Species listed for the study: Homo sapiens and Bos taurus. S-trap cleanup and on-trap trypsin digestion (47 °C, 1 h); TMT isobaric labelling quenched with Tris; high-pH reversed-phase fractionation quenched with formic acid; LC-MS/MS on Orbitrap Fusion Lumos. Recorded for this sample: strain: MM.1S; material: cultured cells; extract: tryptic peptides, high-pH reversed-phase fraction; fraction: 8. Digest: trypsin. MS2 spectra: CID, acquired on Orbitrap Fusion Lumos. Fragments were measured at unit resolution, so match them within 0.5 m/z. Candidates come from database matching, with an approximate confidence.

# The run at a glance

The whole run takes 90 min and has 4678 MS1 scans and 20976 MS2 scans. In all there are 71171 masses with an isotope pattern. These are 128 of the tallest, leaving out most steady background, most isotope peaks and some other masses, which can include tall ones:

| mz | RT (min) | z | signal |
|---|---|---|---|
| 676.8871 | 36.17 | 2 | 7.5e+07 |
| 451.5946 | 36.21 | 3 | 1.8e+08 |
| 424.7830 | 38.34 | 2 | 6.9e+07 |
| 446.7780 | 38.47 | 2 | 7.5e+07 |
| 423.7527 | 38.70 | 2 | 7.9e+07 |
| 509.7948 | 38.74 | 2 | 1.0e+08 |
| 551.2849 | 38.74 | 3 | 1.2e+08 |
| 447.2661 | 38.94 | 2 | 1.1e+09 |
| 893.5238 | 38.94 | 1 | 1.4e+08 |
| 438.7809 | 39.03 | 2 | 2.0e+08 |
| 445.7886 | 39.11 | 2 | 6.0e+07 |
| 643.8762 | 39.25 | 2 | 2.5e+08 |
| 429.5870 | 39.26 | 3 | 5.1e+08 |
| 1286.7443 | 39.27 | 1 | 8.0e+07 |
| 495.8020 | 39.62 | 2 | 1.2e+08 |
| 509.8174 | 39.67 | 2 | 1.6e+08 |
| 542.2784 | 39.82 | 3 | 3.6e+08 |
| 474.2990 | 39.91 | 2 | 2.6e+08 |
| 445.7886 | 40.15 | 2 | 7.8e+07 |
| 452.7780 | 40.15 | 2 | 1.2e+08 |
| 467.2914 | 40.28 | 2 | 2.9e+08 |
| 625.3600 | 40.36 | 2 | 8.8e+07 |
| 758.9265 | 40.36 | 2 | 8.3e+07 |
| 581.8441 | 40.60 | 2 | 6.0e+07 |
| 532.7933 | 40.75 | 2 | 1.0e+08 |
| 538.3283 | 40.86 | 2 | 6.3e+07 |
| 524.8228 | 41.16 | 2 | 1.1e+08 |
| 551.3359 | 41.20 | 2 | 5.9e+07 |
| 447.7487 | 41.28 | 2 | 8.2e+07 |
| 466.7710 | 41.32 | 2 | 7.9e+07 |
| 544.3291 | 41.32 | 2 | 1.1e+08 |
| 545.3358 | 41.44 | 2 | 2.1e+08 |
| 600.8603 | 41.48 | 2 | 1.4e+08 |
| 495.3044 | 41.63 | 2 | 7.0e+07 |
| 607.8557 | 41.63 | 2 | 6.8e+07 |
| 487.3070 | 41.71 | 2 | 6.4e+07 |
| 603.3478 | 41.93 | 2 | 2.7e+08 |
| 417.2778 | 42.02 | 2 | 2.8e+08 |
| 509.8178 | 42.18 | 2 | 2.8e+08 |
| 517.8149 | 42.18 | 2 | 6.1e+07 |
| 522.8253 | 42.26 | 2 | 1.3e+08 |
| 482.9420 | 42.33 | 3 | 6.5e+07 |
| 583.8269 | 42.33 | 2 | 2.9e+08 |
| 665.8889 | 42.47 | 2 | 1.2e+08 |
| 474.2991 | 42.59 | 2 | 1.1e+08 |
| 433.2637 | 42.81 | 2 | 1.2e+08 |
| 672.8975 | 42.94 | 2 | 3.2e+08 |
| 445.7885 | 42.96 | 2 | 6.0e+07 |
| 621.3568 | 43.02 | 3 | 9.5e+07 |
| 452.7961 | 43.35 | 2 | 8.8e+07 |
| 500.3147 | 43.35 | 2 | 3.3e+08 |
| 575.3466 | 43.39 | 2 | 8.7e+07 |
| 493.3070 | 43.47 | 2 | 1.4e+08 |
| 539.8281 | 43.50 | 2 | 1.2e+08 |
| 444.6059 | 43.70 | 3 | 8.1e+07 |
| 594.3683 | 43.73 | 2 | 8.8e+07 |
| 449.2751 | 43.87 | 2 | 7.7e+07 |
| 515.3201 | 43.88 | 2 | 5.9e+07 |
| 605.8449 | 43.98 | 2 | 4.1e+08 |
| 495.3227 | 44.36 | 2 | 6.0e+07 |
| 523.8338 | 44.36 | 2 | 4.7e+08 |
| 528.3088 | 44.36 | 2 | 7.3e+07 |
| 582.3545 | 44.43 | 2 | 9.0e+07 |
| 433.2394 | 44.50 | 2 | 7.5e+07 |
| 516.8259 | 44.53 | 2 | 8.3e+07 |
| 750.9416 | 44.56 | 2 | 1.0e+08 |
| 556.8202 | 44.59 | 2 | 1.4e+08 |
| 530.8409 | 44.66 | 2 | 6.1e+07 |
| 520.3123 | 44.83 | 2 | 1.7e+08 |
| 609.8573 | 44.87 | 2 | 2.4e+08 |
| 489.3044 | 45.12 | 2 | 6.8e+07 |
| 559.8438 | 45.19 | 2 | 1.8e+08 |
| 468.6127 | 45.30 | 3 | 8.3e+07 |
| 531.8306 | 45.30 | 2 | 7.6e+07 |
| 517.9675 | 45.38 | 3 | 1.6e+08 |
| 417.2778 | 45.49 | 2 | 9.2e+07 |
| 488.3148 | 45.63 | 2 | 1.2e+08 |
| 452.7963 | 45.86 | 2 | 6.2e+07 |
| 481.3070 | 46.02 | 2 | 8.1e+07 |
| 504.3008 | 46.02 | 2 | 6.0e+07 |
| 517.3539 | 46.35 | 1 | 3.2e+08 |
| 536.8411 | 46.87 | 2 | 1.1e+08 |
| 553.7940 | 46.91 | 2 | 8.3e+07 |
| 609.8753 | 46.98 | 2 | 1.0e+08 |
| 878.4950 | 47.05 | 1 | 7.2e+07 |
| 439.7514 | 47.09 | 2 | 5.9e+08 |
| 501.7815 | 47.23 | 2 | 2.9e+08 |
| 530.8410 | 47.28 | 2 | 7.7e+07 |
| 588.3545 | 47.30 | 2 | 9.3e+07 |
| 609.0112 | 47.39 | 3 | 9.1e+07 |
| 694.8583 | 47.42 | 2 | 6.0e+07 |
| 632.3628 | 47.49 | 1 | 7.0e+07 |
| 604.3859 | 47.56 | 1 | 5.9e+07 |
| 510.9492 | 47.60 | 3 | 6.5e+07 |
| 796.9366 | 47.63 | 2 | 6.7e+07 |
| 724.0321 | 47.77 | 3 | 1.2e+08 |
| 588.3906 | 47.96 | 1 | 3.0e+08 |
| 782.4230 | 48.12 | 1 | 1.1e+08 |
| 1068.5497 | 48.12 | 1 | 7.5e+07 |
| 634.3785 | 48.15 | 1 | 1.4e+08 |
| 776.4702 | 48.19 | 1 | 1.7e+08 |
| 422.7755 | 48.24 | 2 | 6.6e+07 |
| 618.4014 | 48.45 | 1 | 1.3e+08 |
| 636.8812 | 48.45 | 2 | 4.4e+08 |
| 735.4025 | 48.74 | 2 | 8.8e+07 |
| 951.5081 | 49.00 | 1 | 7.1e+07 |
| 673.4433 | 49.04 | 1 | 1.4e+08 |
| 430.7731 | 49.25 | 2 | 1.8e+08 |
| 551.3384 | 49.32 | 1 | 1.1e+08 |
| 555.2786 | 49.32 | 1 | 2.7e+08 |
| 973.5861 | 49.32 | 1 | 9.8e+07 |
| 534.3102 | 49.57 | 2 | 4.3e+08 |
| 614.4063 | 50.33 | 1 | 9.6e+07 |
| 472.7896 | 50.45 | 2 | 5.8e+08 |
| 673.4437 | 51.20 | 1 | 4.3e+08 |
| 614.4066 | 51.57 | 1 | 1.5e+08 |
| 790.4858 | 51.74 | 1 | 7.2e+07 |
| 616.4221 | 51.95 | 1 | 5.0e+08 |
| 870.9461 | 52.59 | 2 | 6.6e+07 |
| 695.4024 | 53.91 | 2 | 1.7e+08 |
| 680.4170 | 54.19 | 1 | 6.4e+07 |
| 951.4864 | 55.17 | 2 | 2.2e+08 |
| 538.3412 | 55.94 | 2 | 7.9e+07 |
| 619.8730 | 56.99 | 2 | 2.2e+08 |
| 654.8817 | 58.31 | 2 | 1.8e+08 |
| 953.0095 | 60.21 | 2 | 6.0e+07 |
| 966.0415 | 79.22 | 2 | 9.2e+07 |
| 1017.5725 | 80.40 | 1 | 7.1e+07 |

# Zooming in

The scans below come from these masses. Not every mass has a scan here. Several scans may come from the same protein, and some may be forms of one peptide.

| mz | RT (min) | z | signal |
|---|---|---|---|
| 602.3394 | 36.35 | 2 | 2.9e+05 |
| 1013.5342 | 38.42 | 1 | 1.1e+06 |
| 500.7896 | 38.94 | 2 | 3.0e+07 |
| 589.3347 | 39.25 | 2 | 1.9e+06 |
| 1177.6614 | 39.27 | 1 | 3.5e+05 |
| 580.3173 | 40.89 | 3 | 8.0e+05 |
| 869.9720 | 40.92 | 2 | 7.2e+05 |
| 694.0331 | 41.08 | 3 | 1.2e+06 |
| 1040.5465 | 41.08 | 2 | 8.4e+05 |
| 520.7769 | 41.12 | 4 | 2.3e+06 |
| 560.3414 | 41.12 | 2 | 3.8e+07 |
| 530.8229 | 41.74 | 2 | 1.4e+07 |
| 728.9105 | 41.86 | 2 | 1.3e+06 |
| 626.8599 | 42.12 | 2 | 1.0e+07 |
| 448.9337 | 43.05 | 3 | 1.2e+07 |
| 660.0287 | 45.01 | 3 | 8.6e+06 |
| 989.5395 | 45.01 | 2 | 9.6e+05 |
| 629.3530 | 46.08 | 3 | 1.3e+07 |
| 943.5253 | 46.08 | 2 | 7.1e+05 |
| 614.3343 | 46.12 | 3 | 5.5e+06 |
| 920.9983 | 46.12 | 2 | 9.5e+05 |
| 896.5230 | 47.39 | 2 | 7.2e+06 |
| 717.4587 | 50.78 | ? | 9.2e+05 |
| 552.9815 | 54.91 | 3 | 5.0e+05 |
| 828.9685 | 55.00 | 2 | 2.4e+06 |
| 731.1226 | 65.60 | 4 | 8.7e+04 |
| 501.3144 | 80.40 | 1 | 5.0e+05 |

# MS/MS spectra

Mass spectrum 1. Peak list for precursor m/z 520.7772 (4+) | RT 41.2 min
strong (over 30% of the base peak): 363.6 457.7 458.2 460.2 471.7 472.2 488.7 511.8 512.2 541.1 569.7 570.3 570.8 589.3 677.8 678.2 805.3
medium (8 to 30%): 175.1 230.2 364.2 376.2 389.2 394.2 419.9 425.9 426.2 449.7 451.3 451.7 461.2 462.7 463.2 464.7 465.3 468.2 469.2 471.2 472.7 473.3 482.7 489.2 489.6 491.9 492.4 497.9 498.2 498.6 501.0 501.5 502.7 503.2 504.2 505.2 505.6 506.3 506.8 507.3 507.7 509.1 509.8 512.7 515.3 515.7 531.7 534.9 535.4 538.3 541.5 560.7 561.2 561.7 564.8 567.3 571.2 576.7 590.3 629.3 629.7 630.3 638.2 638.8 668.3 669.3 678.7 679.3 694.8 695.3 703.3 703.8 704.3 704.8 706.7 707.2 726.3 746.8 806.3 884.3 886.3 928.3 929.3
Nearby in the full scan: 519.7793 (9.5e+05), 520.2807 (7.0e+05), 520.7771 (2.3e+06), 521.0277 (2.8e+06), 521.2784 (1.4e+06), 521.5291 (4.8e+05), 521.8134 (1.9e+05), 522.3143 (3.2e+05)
Leading candidate: [TMT6plex]-THVTHHPISDHEATLR
Estimated confidence: good
Alternative assignments: [TMT6plex]-THVTHHPLSDHEATLR [speculative]
The sequence fits with Ile and with Leu.
Source protein: HLA class I histocompatibility antigen, B alpha chain (HLA-B, P01889) (or a close relative)
Peak labels (first sequence):
y1+ 175.1
y6++ 363.6
y3+ 389.2
y4+ 460.2
y4+ 13C 461.2
y8++ 464.7
b2+ 468.2
b2+ 13C 469.2
b6++ or y12+++ 471.7
b12+++ 541.1
b3+ 567.3
y10++ 569.7
y5+ 589.3
y5+ 13C 590.3
b4+ 668.3
b10++ 678.2
y6+ 726.3
b5+ 805.3
b5+ 13C 806.3
y8+ 928.3
y8+ 13C 929.3

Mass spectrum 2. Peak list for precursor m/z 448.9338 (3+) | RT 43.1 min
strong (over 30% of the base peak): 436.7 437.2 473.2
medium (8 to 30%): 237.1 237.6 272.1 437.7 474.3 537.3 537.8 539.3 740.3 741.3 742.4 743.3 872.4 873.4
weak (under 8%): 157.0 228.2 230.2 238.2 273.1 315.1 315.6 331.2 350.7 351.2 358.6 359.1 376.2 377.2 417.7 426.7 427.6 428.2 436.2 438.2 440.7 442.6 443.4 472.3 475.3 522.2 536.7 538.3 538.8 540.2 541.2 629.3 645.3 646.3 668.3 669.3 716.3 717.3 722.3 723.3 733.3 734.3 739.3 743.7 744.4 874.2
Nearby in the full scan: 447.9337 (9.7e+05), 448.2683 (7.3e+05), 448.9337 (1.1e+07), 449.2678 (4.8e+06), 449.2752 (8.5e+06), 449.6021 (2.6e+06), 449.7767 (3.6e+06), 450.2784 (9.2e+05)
Leading candidate: [TMT6plex]-LEATNNPK[TMT6plex]
Estimated confidence: good
Source protein: Leucine-rich repeat neuronal protein 1 (LRRN1, Q6UXK5)
Peak labels:
y2++ 237.1
b3++ 272.1
a1+ 315.1
y1-NH3+ 359.1
y1+ 376.2
y1+ 13C 377.2
b6++ 436.7
b2+ 472.3
y2+ 473.2
y2+ 13C 474.3
b5-H2O+ 740.3
b6+ 872.4

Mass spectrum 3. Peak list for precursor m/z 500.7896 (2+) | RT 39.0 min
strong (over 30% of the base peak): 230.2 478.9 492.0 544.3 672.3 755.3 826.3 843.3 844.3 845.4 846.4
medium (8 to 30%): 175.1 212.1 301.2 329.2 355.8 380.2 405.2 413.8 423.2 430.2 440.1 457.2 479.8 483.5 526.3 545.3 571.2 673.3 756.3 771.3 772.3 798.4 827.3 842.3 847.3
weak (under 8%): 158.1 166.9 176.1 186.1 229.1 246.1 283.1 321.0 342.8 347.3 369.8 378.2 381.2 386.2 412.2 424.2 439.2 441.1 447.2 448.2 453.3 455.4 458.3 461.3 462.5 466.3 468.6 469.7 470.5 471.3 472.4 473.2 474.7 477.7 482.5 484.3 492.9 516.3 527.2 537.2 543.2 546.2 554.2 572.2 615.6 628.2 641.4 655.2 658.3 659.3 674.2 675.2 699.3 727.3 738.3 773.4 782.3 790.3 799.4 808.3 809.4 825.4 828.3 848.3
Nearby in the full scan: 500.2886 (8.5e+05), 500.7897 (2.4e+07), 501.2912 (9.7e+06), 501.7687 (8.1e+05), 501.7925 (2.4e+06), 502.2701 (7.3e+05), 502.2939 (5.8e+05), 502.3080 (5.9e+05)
Leading candidate: [TMT6plex]-VTNPNAR
Estimated confidence: fair
Peak labels:
y1-NH3+ 158.1
y1+ 175.1
y2+ 246.1
a1+ 301.2
b1+ 329.2
b2-H2O+ 412.2
b2+ 430.2
y4-H2O+ 439.2
y4-NH3+ 440.1
y4-NH3+ 13C 441.1
y4+ 457.2
y4+ 13C 458.3
precursor-H2O++ 492.0
a3+ 516.3
b3-H2O+ 526.3
b3+ 544.3
b3+ 13C 545.3
y5-NH3+ 554.2
y5+ 571.2
y5+ 13C 572.2
b4+ 641.4
y6-NH3+ 655.2
y6+ 672.3
y6+ 13C 673.3
b5+ 755.3
b5+ 13C 756.3
a6+ 798.4
b6-H2O+ 808.3
b6-NH3+ 809.4
b6+ 826.3
b6+ 13C 827.3

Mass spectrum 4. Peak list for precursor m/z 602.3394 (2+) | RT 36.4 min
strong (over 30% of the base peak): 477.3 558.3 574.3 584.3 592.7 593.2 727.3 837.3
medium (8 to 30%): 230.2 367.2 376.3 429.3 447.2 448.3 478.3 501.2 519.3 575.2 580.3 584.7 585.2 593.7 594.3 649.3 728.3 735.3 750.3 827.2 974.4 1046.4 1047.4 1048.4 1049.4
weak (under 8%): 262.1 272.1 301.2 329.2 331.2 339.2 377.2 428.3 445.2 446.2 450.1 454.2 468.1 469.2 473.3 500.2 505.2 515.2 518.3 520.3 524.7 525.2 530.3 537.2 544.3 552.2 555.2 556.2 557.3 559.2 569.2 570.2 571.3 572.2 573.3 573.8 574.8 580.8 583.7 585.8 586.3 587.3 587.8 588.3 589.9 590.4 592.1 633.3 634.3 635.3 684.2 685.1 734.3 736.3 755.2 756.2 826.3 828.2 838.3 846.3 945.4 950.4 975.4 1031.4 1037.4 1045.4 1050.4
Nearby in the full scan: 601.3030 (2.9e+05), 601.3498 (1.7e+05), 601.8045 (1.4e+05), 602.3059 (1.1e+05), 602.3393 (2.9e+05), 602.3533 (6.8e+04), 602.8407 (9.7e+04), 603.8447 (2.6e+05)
Leading candidate: [TMT6plex]-HSTGDTK[TMT6plex]
Estimated confidence: firm
Source protein: Glutaminase kidney isoform, mitochondrial (GLS, O94925)
Peak labels:
a1+ 339.2
b1+ 367.2
y1+ 376.3
y1+ 13C 377.2
b2+ 454.2
y2+ 477.3
y2+ 13C 478.3
b3-H2O+ 537.2
b3+ 555.2
y3-H2O+ 574.3
precursor-H2O++ 593.2
y4+ 649.3
b5+ 727.3
b5+ 13C 728.3
y5+ 750.3
y6+ 837.3
y6+ 13C 838.3

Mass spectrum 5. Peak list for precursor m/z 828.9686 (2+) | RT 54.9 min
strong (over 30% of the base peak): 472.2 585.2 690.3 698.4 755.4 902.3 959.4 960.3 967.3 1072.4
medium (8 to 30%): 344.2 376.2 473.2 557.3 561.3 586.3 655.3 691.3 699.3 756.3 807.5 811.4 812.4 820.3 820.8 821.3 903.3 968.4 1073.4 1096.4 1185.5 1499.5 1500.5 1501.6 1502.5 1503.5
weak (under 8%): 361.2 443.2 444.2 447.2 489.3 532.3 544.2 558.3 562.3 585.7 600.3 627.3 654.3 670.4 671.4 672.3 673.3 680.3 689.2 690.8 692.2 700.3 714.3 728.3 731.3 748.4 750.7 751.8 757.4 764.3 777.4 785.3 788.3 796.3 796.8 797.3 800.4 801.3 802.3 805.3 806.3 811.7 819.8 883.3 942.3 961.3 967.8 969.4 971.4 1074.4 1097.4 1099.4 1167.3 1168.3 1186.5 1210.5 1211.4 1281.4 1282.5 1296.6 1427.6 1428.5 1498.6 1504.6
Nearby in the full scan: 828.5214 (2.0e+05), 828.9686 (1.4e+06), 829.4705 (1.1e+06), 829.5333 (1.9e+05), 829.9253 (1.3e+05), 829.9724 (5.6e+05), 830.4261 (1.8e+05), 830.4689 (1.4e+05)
Leading candidate: [TMT6plex]-NQLLGPDENAK[TMT6plex]
Estimated confidence: firm
Source protein: Tyrosine-protein phosphatase non-receptor type 6 (PTPN6, P29350)
Peak labels:
b1+ 344.2
y1+ 376.2
a2+ 444.2
y2+ 447.2
b2+ 472.2
b2+ 13C 473.2
y3-NH3+ 544.2
a3+ 557.3
y3+ 561.3
y3+ 13C 562.3
b3+ 585.2
a4+ 670.4
y4-H2O+ 672.3
b4-H2O+ 680.3
y4+ 690.3
b4+ 698.4
b4+ 13C 699.3
b5+ 755.4
b5+ 13C 756.3
y5-NH3+ 788.3
y5+ 805.3
y6+ 902.3
y6+ 13C 903.3
y7+ 959.4
y7+ 13C 960.3
b7+ 967.3
y8+ 1072.4
y8+ 13C 1073.4
b8+ 1096.4
b8+ 13C 1097.4
y9+ 1185.5
y9+ 13C 1186.5
b9+ 1210.5
b9+ 13C 1211.4
y10-NH3+ 1296.6

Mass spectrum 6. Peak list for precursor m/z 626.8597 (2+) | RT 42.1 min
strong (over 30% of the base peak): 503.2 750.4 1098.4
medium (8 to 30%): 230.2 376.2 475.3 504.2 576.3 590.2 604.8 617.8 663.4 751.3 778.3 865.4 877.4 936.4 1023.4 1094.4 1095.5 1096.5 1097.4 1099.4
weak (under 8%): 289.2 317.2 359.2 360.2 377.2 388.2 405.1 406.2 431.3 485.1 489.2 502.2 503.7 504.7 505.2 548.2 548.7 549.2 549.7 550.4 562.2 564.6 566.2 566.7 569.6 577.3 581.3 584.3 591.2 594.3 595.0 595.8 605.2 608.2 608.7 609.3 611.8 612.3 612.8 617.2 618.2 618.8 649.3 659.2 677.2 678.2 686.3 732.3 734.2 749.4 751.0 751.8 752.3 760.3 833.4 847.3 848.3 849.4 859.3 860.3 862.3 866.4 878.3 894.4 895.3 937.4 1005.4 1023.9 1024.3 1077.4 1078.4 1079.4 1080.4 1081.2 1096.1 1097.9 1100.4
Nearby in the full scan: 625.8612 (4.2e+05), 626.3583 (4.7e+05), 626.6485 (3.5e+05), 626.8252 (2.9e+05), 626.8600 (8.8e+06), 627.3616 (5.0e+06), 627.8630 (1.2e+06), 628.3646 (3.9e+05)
Leading candidate: [TMT6plex]-SADSSTVK[TMT6plex]
Estimated confidence: firm
Source protein: Pro-interleukin-16 (IL16, Q14005)
Peak labels:
a1+ 289.2
b1+ 317.2
a2+ 360.2
y1+ 376.2
y1+ 13C 377.2
b2+ 388.2
y2+ 475.3
b3+ 503.2
y3+ 576.3
y3+ 13C 577.3
b4+ 590.2
b4+ 13C 591.2
precursor-H2O++ 617.8
a5+ 649.3
y4+ 663.4
b5+ 677.2
b5+ 13C 678.2
y5-H2O+ 732.3
y5+ 750.4
b6-H2O+ 760.3
b6+ 778.3
a7+ 849.4
b7-H2O+ 859.3
b7-H2O+ 13C 860.3
y6+ 865.4
y6+ 13C 866.4
b7+ 877.4
b7+ 13C 878.3
y7+ 936.4
y7+ 13C 937.4

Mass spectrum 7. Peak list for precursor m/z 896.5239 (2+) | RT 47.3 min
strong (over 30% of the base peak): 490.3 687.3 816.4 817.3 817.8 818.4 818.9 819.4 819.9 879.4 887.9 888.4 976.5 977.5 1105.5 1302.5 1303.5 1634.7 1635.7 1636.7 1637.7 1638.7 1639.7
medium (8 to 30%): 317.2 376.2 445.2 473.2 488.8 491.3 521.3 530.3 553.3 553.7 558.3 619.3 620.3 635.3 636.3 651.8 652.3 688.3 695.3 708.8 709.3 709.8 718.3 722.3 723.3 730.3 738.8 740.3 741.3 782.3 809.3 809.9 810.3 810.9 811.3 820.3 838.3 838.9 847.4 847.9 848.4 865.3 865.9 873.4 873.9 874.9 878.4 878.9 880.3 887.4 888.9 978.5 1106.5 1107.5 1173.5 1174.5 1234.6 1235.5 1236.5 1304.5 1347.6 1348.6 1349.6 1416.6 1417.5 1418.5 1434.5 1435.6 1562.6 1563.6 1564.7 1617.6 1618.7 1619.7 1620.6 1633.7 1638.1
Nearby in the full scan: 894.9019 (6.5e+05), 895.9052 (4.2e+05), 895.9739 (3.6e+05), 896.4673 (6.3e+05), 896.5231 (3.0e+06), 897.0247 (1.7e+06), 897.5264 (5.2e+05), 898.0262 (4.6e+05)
Leading candidate: unidentified

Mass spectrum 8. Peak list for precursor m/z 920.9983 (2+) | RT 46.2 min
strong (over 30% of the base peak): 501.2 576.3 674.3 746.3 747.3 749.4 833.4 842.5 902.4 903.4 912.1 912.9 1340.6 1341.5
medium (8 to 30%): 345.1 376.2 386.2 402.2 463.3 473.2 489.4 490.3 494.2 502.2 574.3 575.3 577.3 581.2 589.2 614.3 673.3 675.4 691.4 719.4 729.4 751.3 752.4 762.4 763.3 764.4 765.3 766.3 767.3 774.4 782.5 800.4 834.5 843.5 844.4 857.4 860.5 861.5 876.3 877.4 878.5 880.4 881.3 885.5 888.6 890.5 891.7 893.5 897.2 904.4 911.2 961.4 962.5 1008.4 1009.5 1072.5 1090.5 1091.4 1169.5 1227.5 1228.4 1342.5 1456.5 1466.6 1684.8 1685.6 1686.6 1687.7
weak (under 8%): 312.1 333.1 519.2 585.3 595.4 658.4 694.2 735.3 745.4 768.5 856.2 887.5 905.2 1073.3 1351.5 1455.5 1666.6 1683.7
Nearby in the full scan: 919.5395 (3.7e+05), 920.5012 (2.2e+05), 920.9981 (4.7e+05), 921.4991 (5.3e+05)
Leading candidate: [TMT6plex]-GVDLHEQSQQNK[TMT6plex]
Estimated confidence: firm
Source protein: Ras-related protein Rab-5B (RAB5B, P61020)
Peak labels:
y1+ 376.2
b2+ 386.2
a3+ or y2-NH3+ 473.2
y2+ 490.3
b3+ 501.2
b3+ 13C 502.2
b4+ 614.3
y4+ 746.3
b5+ 751.3
y5+ 833.4
b6+ 880.4
precursor-H2O++ 912.1
precursor-NH3++ 912.9
y6+ 961.4
b7+ 1008.4
b7+ 13C 1009.5
y7-H2O+ 1072.5
y7-H2O+ 13C 1073.3
y7+ 1090.5
y7+ 13C 1091.4
y8+ 1227.5
y9+ 1340.6
y9+ 13C 1341.5
b10+ 1351.5
y10+ 1455.5

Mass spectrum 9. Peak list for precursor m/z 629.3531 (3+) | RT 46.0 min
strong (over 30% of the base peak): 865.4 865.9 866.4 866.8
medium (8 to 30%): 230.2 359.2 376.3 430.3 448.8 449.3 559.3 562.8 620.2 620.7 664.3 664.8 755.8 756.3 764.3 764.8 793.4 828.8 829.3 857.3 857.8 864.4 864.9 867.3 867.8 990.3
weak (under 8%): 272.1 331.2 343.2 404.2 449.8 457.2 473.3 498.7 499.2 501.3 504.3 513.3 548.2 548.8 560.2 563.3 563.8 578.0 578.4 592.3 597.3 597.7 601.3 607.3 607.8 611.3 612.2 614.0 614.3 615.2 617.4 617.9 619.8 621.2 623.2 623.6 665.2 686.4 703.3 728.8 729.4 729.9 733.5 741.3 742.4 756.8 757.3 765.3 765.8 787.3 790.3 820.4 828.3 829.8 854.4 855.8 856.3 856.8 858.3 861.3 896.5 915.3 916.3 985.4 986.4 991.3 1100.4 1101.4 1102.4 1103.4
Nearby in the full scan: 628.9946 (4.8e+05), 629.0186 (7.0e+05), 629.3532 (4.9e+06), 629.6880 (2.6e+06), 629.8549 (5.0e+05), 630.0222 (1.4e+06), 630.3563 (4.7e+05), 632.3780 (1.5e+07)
Leading candidate: [TMT6plex]-EAEGSSAEYK[TMT6plex]K[TMT6plex]
Estimated confidence: good
Source protein: Nuclear autoantigenic sperm protein (NASP, P49321)
Peak labels:
a1+ 331.2
b1+ 359.2
y1+ 376.3
b2+ 430.3
y3++ 448.8
b3+ 559.3
b3+ 13C 560.2
y8++ 664.3
b5+ 703.3
y2+ 733.5
y10++ 764.8
b6+ 790.3
b7+ 861.3
y3+ 896.5
b8+ 990.3
b8+ 13C 991.3

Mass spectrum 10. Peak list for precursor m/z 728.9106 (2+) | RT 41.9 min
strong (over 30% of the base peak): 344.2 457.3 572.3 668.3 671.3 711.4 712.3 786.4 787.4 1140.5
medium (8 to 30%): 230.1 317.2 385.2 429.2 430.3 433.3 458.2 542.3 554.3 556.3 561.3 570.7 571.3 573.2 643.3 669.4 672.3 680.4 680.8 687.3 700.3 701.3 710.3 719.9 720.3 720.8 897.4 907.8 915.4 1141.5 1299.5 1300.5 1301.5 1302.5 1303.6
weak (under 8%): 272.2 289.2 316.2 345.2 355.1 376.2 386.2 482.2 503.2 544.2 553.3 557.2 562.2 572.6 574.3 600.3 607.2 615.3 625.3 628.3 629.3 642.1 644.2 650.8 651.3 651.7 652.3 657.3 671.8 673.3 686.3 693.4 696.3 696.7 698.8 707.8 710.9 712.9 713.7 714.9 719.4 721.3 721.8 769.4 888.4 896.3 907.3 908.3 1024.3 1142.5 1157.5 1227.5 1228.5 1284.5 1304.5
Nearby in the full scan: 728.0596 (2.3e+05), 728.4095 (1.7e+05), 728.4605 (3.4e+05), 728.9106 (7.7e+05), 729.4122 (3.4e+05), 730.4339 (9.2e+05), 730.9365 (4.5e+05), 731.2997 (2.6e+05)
Leading candidate: [TMT6plex]-SPQEPQQGK[TMT6plex]
Estimated confidence: firm
Source protein: Lck-interacting transmembrane adapter 1 (LIME1, Q9H400)
Peak labels:
a1+ 289.2
b1+ 317.2
y1+ 376.2
y2+ 433.3
b3+ 542.3
y3-NH3+ 544.2
y3+ 561.3
y3+ 13C 562.2
y8++ 570.7
a4+ 643.3
b4+ 671.3
precursor-H2O++ 719.9
y5-NH3+ 769.4
y5+ 786.4
y5+ 13C 787.4
b6+ 896.3
y6-H2O+ 897.4
y6+ 915.4
b7+ 1024.3
y8+ 1140.5
y8+ 13C 1141.5

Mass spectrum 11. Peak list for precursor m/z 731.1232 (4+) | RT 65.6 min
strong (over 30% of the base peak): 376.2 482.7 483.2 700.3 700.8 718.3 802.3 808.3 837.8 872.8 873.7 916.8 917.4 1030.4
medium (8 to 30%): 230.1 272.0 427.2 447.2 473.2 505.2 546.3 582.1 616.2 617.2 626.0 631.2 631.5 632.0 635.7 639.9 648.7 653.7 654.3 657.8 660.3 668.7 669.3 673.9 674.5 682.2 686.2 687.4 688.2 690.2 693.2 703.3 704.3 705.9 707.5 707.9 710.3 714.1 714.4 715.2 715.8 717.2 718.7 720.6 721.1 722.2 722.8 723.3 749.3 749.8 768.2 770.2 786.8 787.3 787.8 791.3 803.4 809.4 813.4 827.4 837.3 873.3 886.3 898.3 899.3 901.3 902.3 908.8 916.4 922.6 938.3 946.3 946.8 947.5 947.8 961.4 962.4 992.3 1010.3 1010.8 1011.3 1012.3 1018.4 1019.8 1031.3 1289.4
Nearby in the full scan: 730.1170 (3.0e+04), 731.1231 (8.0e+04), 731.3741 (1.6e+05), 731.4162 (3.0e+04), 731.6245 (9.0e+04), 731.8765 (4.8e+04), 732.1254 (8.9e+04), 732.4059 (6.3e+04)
Leading candidate: [TMT6plex]-VTGEADVEFATHEEAVAAMSK[TMT6plex]DR
Estimated confidence: firm
Source protein: Heterogeneous nuclear ribonucleoprotein F (HNRNPF, P52597)
Peak labels:
b4+ 616.2
b5+ 687.4
y11++ 718.3
b6+ 802.3
b6+ 13C 803.4
b13++ 808.3
y13++ 837.8
y14++ or b14++ 872.8
b22+++ 916.8
y15++ 946.8
y16++ 1011.3
b8+ 1030.4
b8+ 13C 1031.3

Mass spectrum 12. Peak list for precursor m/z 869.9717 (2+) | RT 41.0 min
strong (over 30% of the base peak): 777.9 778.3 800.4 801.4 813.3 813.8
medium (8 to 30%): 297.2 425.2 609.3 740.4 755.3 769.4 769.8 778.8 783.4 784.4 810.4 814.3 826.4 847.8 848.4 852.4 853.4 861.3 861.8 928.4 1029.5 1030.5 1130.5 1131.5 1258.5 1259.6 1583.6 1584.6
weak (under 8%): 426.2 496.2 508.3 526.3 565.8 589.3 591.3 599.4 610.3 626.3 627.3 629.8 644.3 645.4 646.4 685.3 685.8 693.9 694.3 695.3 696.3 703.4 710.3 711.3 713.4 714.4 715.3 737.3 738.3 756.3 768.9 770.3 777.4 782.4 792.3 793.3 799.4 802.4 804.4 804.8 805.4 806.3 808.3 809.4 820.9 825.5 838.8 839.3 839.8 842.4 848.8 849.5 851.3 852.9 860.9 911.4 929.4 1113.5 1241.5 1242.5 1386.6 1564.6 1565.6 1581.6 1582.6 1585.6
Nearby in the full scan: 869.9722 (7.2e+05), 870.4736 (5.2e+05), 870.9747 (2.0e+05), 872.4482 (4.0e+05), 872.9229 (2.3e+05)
Leading candidate: [Acetyl]-AAPAQQTTQPGGGK[TMT6plex]R
Estimated confidence: firm
Source protein: THUMP domain-containing protein 1 (THUMPD1, Q9NXG2)
Peak labels:
y9++ 565.8
y3+ 589.3
b6-H2O+ 591.3
b6+ 609.3
b6+ 13C 610.3
y10++ 629.8
y4+ 646.4
y5-H2O+ 685.3
y11++ 693.9
y5+ 703.4
b7+ 710.3
y13++ 778.3
y6-H2O+ 782.4
y6-NH3+ 783.4
y6-NH3+ 13C 784.4
b8-H2O+ 793.3
y6+ 800.4
y6+ 13C 801.4
y14++ 813.8
precursor-H2O++ 860.9
precursor-NH3++ 861.8
y7+ 928.4
y7+ 13C 929.4
y8+ 1029.5
y8+ 13C 1030.5
y9-NH3+ 1113.5
y9+ 1130.5
y9+ 13C 1131.5
y10-NH3+ 1241.5
y10-NH3+ 13C 1242.5
y10+ 1258.5
y10+ 13C 1259.6
y11+ 1386.6

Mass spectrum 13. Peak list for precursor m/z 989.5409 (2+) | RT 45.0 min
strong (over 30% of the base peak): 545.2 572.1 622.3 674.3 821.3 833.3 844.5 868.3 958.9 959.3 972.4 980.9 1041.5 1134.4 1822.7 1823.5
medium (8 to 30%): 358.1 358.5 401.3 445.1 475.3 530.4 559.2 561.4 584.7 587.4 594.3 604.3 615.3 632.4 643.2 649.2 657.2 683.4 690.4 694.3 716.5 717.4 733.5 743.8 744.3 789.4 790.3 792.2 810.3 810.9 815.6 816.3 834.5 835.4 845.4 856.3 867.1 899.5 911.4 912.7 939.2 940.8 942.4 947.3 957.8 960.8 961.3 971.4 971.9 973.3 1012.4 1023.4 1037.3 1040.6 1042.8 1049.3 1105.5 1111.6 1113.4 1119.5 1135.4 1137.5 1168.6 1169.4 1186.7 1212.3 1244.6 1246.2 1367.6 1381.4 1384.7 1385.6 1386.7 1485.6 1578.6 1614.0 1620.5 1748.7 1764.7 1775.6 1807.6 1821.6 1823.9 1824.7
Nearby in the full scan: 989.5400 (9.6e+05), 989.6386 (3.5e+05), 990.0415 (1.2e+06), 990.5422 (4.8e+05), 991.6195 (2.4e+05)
Leading candidate: [TMT6plex]-EK[TMT6plex]QPVAGSEGAQYR
Estimated confidence: firm
Source protein: Testin (TES, Q9UGI8)
Peak labels:
y5+ 594.3
b2+ 716.5
b2+ 13C 717.4
y7+ 810.3
b12++ 821.3
b3+ 844.5
b3+ 13C 845.4
precursor-H2O++ 980.9
b5+ 1040.6
b6+ 1111.6
y11+ 1134.4
y11+ 13C 1135.4
y12-H2O+ 1244.6
b9+ 1384.7

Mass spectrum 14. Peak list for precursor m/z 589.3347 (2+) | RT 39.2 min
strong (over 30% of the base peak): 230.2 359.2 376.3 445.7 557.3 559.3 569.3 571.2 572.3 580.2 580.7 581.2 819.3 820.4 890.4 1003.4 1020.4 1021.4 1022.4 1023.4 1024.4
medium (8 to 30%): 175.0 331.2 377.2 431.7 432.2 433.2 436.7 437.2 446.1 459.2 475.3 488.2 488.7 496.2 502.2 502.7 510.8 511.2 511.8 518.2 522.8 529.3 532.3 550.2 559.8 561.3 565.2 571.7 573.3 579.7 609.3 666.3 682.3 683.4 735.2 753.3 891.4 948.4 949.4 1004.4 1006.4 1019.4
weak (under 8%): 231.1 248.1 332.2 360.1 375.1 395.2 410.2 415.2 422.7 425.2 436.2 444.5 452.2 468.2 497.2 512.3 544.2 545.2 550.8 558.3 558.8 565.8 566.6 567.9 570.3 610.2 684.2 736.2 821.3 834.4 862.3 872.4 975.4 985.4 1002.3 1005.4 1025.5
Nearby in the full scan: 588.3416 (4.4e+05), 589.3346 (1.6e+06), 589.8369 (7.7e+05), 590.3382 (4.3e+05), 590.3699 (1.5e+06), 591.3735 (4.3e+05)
Leading candidate: [TMT6plex]-EHLGSHIR
Estimated confidence: firm
Source protein: Pro-interleukin-16 (IL16, Q14005)
Peak labels:
y1+ 175.0
a1+ 331.2
b1+ 359.2
b1+ 13C 360.1
y7++ 410.2
y3+ 425.2
b6++ 445.7
a2+ 468.2
b2+ 496.2
b2+ 13C 497.2
y5+ 569.3
y5+ 13C 570.3
precursor-H2O++ 580.2
b3+ 609.3
b3+ 13C 610.2
b4+ 666.3
y6+ 682.3
y6+ 13C 683.4
b5-H2O+ 735.2
b5+ 753.3
y7+ 819.3
y7+ 13C 820.4
b6-H2O+ 872.4
b6+ 890.4
b6+ 13C 891.4
b7-H2O+ 985.4
b7+ 1003.4
b7+ 13C 1004.4

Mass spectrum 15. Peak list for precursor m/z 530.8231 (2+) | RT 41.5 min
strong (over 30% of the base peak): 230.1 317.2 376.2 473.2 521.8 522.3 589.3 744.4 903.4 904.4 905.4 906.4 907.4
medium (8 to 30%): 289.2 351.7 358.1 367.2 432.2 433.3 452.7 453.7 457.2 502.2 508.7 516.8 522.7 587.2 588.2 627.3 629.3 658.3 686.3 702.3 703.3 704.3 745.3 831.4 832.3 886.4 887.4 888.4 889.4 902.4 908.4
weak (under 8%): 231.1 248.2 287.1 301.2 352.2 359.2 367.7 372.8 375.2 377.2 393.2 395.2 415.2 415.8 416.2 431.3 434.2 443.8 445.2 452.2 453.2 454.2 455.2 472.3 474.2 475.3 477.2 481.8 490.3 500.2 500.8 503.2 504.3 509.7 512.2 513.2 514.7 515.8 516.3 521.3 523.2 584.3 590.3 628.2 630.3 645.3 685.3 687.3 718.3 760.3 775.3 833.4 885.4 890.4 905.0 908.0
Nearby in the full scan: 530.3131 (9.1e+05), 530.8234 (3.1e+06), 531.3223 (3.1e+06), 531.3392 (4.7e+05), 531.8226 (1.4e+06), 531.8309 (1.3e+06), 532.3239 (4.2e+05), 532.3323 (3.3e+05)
Leading candidate: [TMT6plex]-SGVRGLSR
Estimated confidence: good
Source protein: Succinate dehydrogenase [ubiquinone] flavoprotein subunit, mitochondrial (SDHA, P31040)
Peak labels:
a1+ 289.2
b1+ 317.2
y3-NH3+ 358.1
y3+ 375.2
y4-NH3+ 415.2
y4+ 432.2
a3+ 445.2
b3-H2O+ 455.2
b3+ 473.2
b3+ 13C 474.2
precursor-H2O++ 521.8
b4+ 629.3
b4+ 13C 630.3
b5+ 686.3
y7+ 744.4
y7+ 13C 745.3
b7+ 886.4

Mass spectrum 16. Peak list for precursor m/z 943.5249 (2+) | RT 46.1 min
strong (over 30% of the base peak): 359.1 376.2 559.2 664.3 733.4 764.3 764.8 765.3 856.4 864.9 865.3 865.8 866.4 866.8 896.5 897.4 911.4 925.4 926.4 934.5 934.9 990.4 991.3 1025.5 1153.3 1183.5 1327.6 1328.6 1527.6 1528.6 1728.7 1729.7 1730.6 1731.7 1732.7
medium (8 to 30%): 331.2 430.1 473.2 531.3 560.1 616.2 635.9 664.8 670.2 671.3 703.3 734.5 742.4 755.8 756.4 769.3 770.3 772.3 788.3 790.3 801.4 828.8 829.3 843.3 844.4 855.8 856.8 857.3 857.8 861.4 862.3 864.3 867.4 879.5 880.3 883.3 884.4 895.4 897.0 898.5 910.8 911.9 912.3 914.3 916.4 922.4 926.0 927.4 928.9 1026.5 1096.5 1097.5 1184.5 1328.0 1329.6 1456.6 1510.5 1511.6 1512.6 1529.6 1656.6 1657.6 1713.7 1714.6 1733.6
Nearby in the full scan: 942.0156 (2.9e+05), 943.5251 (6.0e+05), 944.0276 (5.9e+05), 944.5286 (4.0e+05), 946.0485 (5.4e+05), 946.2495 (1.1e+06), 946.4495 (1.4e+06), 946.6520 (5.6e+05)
Same neutral mass as scan 9, in a different charge state and at about the same time. The peaks in common include that scan's b5+, b6+, b7+, b8+, y1+, y2+, y3+ and y8++.
Leading candidate: [TMT6plex]-EAEGSSAEYK[TMT6plex]K[TMT6plex]
Estimated confidence: firm
Source protein: Nuclear autoantigenic sperm protein (NASP, P49321)
Peak labels:
a1+ 331.2
b1+ 359.1
y1+ 376.2
b2+ 430.1
a3+ 531.3
b3+ 559.2
b3+ 13C 560.1
b4+ 616.2
y7++ 635.9
y8++ 664.3
b5+ 703.3
y2+ 733.4
y2+ 13C 734.5
y10++ 764.3
b6-H2O+ 772.3
b6+ 790.3
b7-H2O+ 843.3
b7-H2O+ 13C 844.4
b7+ 861.4
b7+ 13C 862.3
y3-NH3+ 879.5
y3-NH3+ 13C 880.3
y3+ 896.5
precursor-H2O++ 934.5
b8+ 990.4
b8+ 13C 991.3
y4+ 1025.5
y5+ 1096.5
y5+ 13C 1097.5
b9+ 1153.3
y6+ 1183.5
y6+ 13C 1184.5
y8+ 1327.6
y9+ 1456.6
b10+ 1510.5
b10+ 13C 1511.6
y10+ 1527.6
y10+ 13C 1528.6

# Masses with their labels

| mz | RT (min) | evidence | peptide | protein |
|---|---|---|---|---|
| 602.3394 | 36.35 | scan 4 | [TMT6plex]-HSTGDTK[TMT6plex] | GLS |
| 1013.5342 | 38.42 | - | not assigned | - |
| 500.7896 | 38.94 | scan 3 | [TMT6plex]-VTNPNAR (uncertain) | - |
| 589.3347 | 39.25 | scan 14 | [TMT6plex]-EHLGSHIR | IL16 |
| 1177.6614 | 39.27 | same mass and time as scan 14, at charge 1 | [TMT6plex]-EHLGSHIR | IL16 |
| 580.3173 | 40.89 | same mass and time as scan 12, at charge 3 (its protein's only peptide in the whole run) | [Acetyl]-AAPAQQTTQPGGGK[TMT6plex]R | THUMPD1 (rests on one peptide) |
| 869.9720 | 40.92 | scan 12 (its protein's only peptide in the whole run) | [Acetyl]-AAPAQQTTQPGGGK[TMT6plex]R | THUMPD1 (rests on one peptide) |
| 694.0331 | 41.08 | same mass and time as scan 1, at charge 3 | [TMT6plex]-THVTHHPISDHEATLR | HLA-B (or a close relative) |
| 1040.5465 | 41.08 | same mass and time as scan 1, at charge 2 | [TMT6plex]-THVTHHPISDHEATLR | HLA-B (or a close relative) |
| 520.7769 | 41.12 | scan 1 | [TMT6plex]-THVTHHPISDHEATLR | HLA-B (or a close relative) |
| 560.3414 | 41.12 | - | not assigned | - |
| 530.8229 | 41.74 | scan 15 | [TMT6plex]-SGVRGLSR | SDHA |
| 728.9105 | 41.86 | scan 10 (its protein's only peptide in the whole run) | [TMT6plex]-SPQEPQQGK[TMT6plex] | LIME1 (rests on one peptide) |
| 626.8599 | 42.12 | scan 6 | [TMT6plex]-SADSSTVK[TMT6plex] | IL16 |
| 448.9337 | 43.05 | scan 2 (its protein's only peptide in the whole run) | [TMT6plex]-LEATNNPK[TMT6plex] | LRRN1 (rests on one peptide) |
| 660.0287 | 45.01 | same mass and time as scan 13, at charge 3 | [TMT6plex]-EK[TMT6plex]QPVAGSEGAQYR | TES |
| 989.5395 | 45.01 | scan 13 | [TMT6plex]-EK[TMT6plex]QPVAGSEGAQYR | TES |
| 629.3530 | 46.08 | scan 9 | [TMT6plex]-EAEGSSAEYK[TMT6plex]K[TMT6plex] | NASP |
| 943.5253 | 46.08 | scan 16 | [TMT6plex]-EAEGSSAEYK[TMT6plex]K[TMT6plex] | NASP |
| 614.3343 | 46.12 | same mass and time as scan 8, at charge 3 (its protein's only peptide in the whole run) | [TMT6plex]-GVDLHEQSQQNK[TMT6plex] | RAB5B (rests on one peptide) |
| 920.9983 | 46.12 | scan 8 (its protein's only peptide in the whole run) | [TMT6plex]-GVDLHEQSQQNK[TMT6plex] | RAB5B (rests on one peptide) |
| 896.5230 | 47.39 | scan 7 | not assigned | - |
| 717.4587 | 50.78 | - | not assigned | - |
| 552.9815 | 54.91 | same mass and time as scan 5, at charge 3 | [TMT6plex]-NQLLGPDENAK[TMT6plex] | PTPN6 |
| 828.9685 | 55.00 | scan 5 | [TMT6plex]-NQLLGPDENAK[TMT6plex] | PTPN6 |
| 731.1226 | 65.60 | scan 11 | [TMT6plex]-VTGEADVEFATHEEAVAAMSK[TMT6plex]DR | HNRNPF |
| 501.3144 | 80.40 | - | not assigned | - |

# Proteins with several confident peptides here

- Scans 6 and 14: 2 peptides of Pro-interleukin-16 (IL16, Q14005). These scans cover residues 773-780 and 824-831 of its 1332 residues.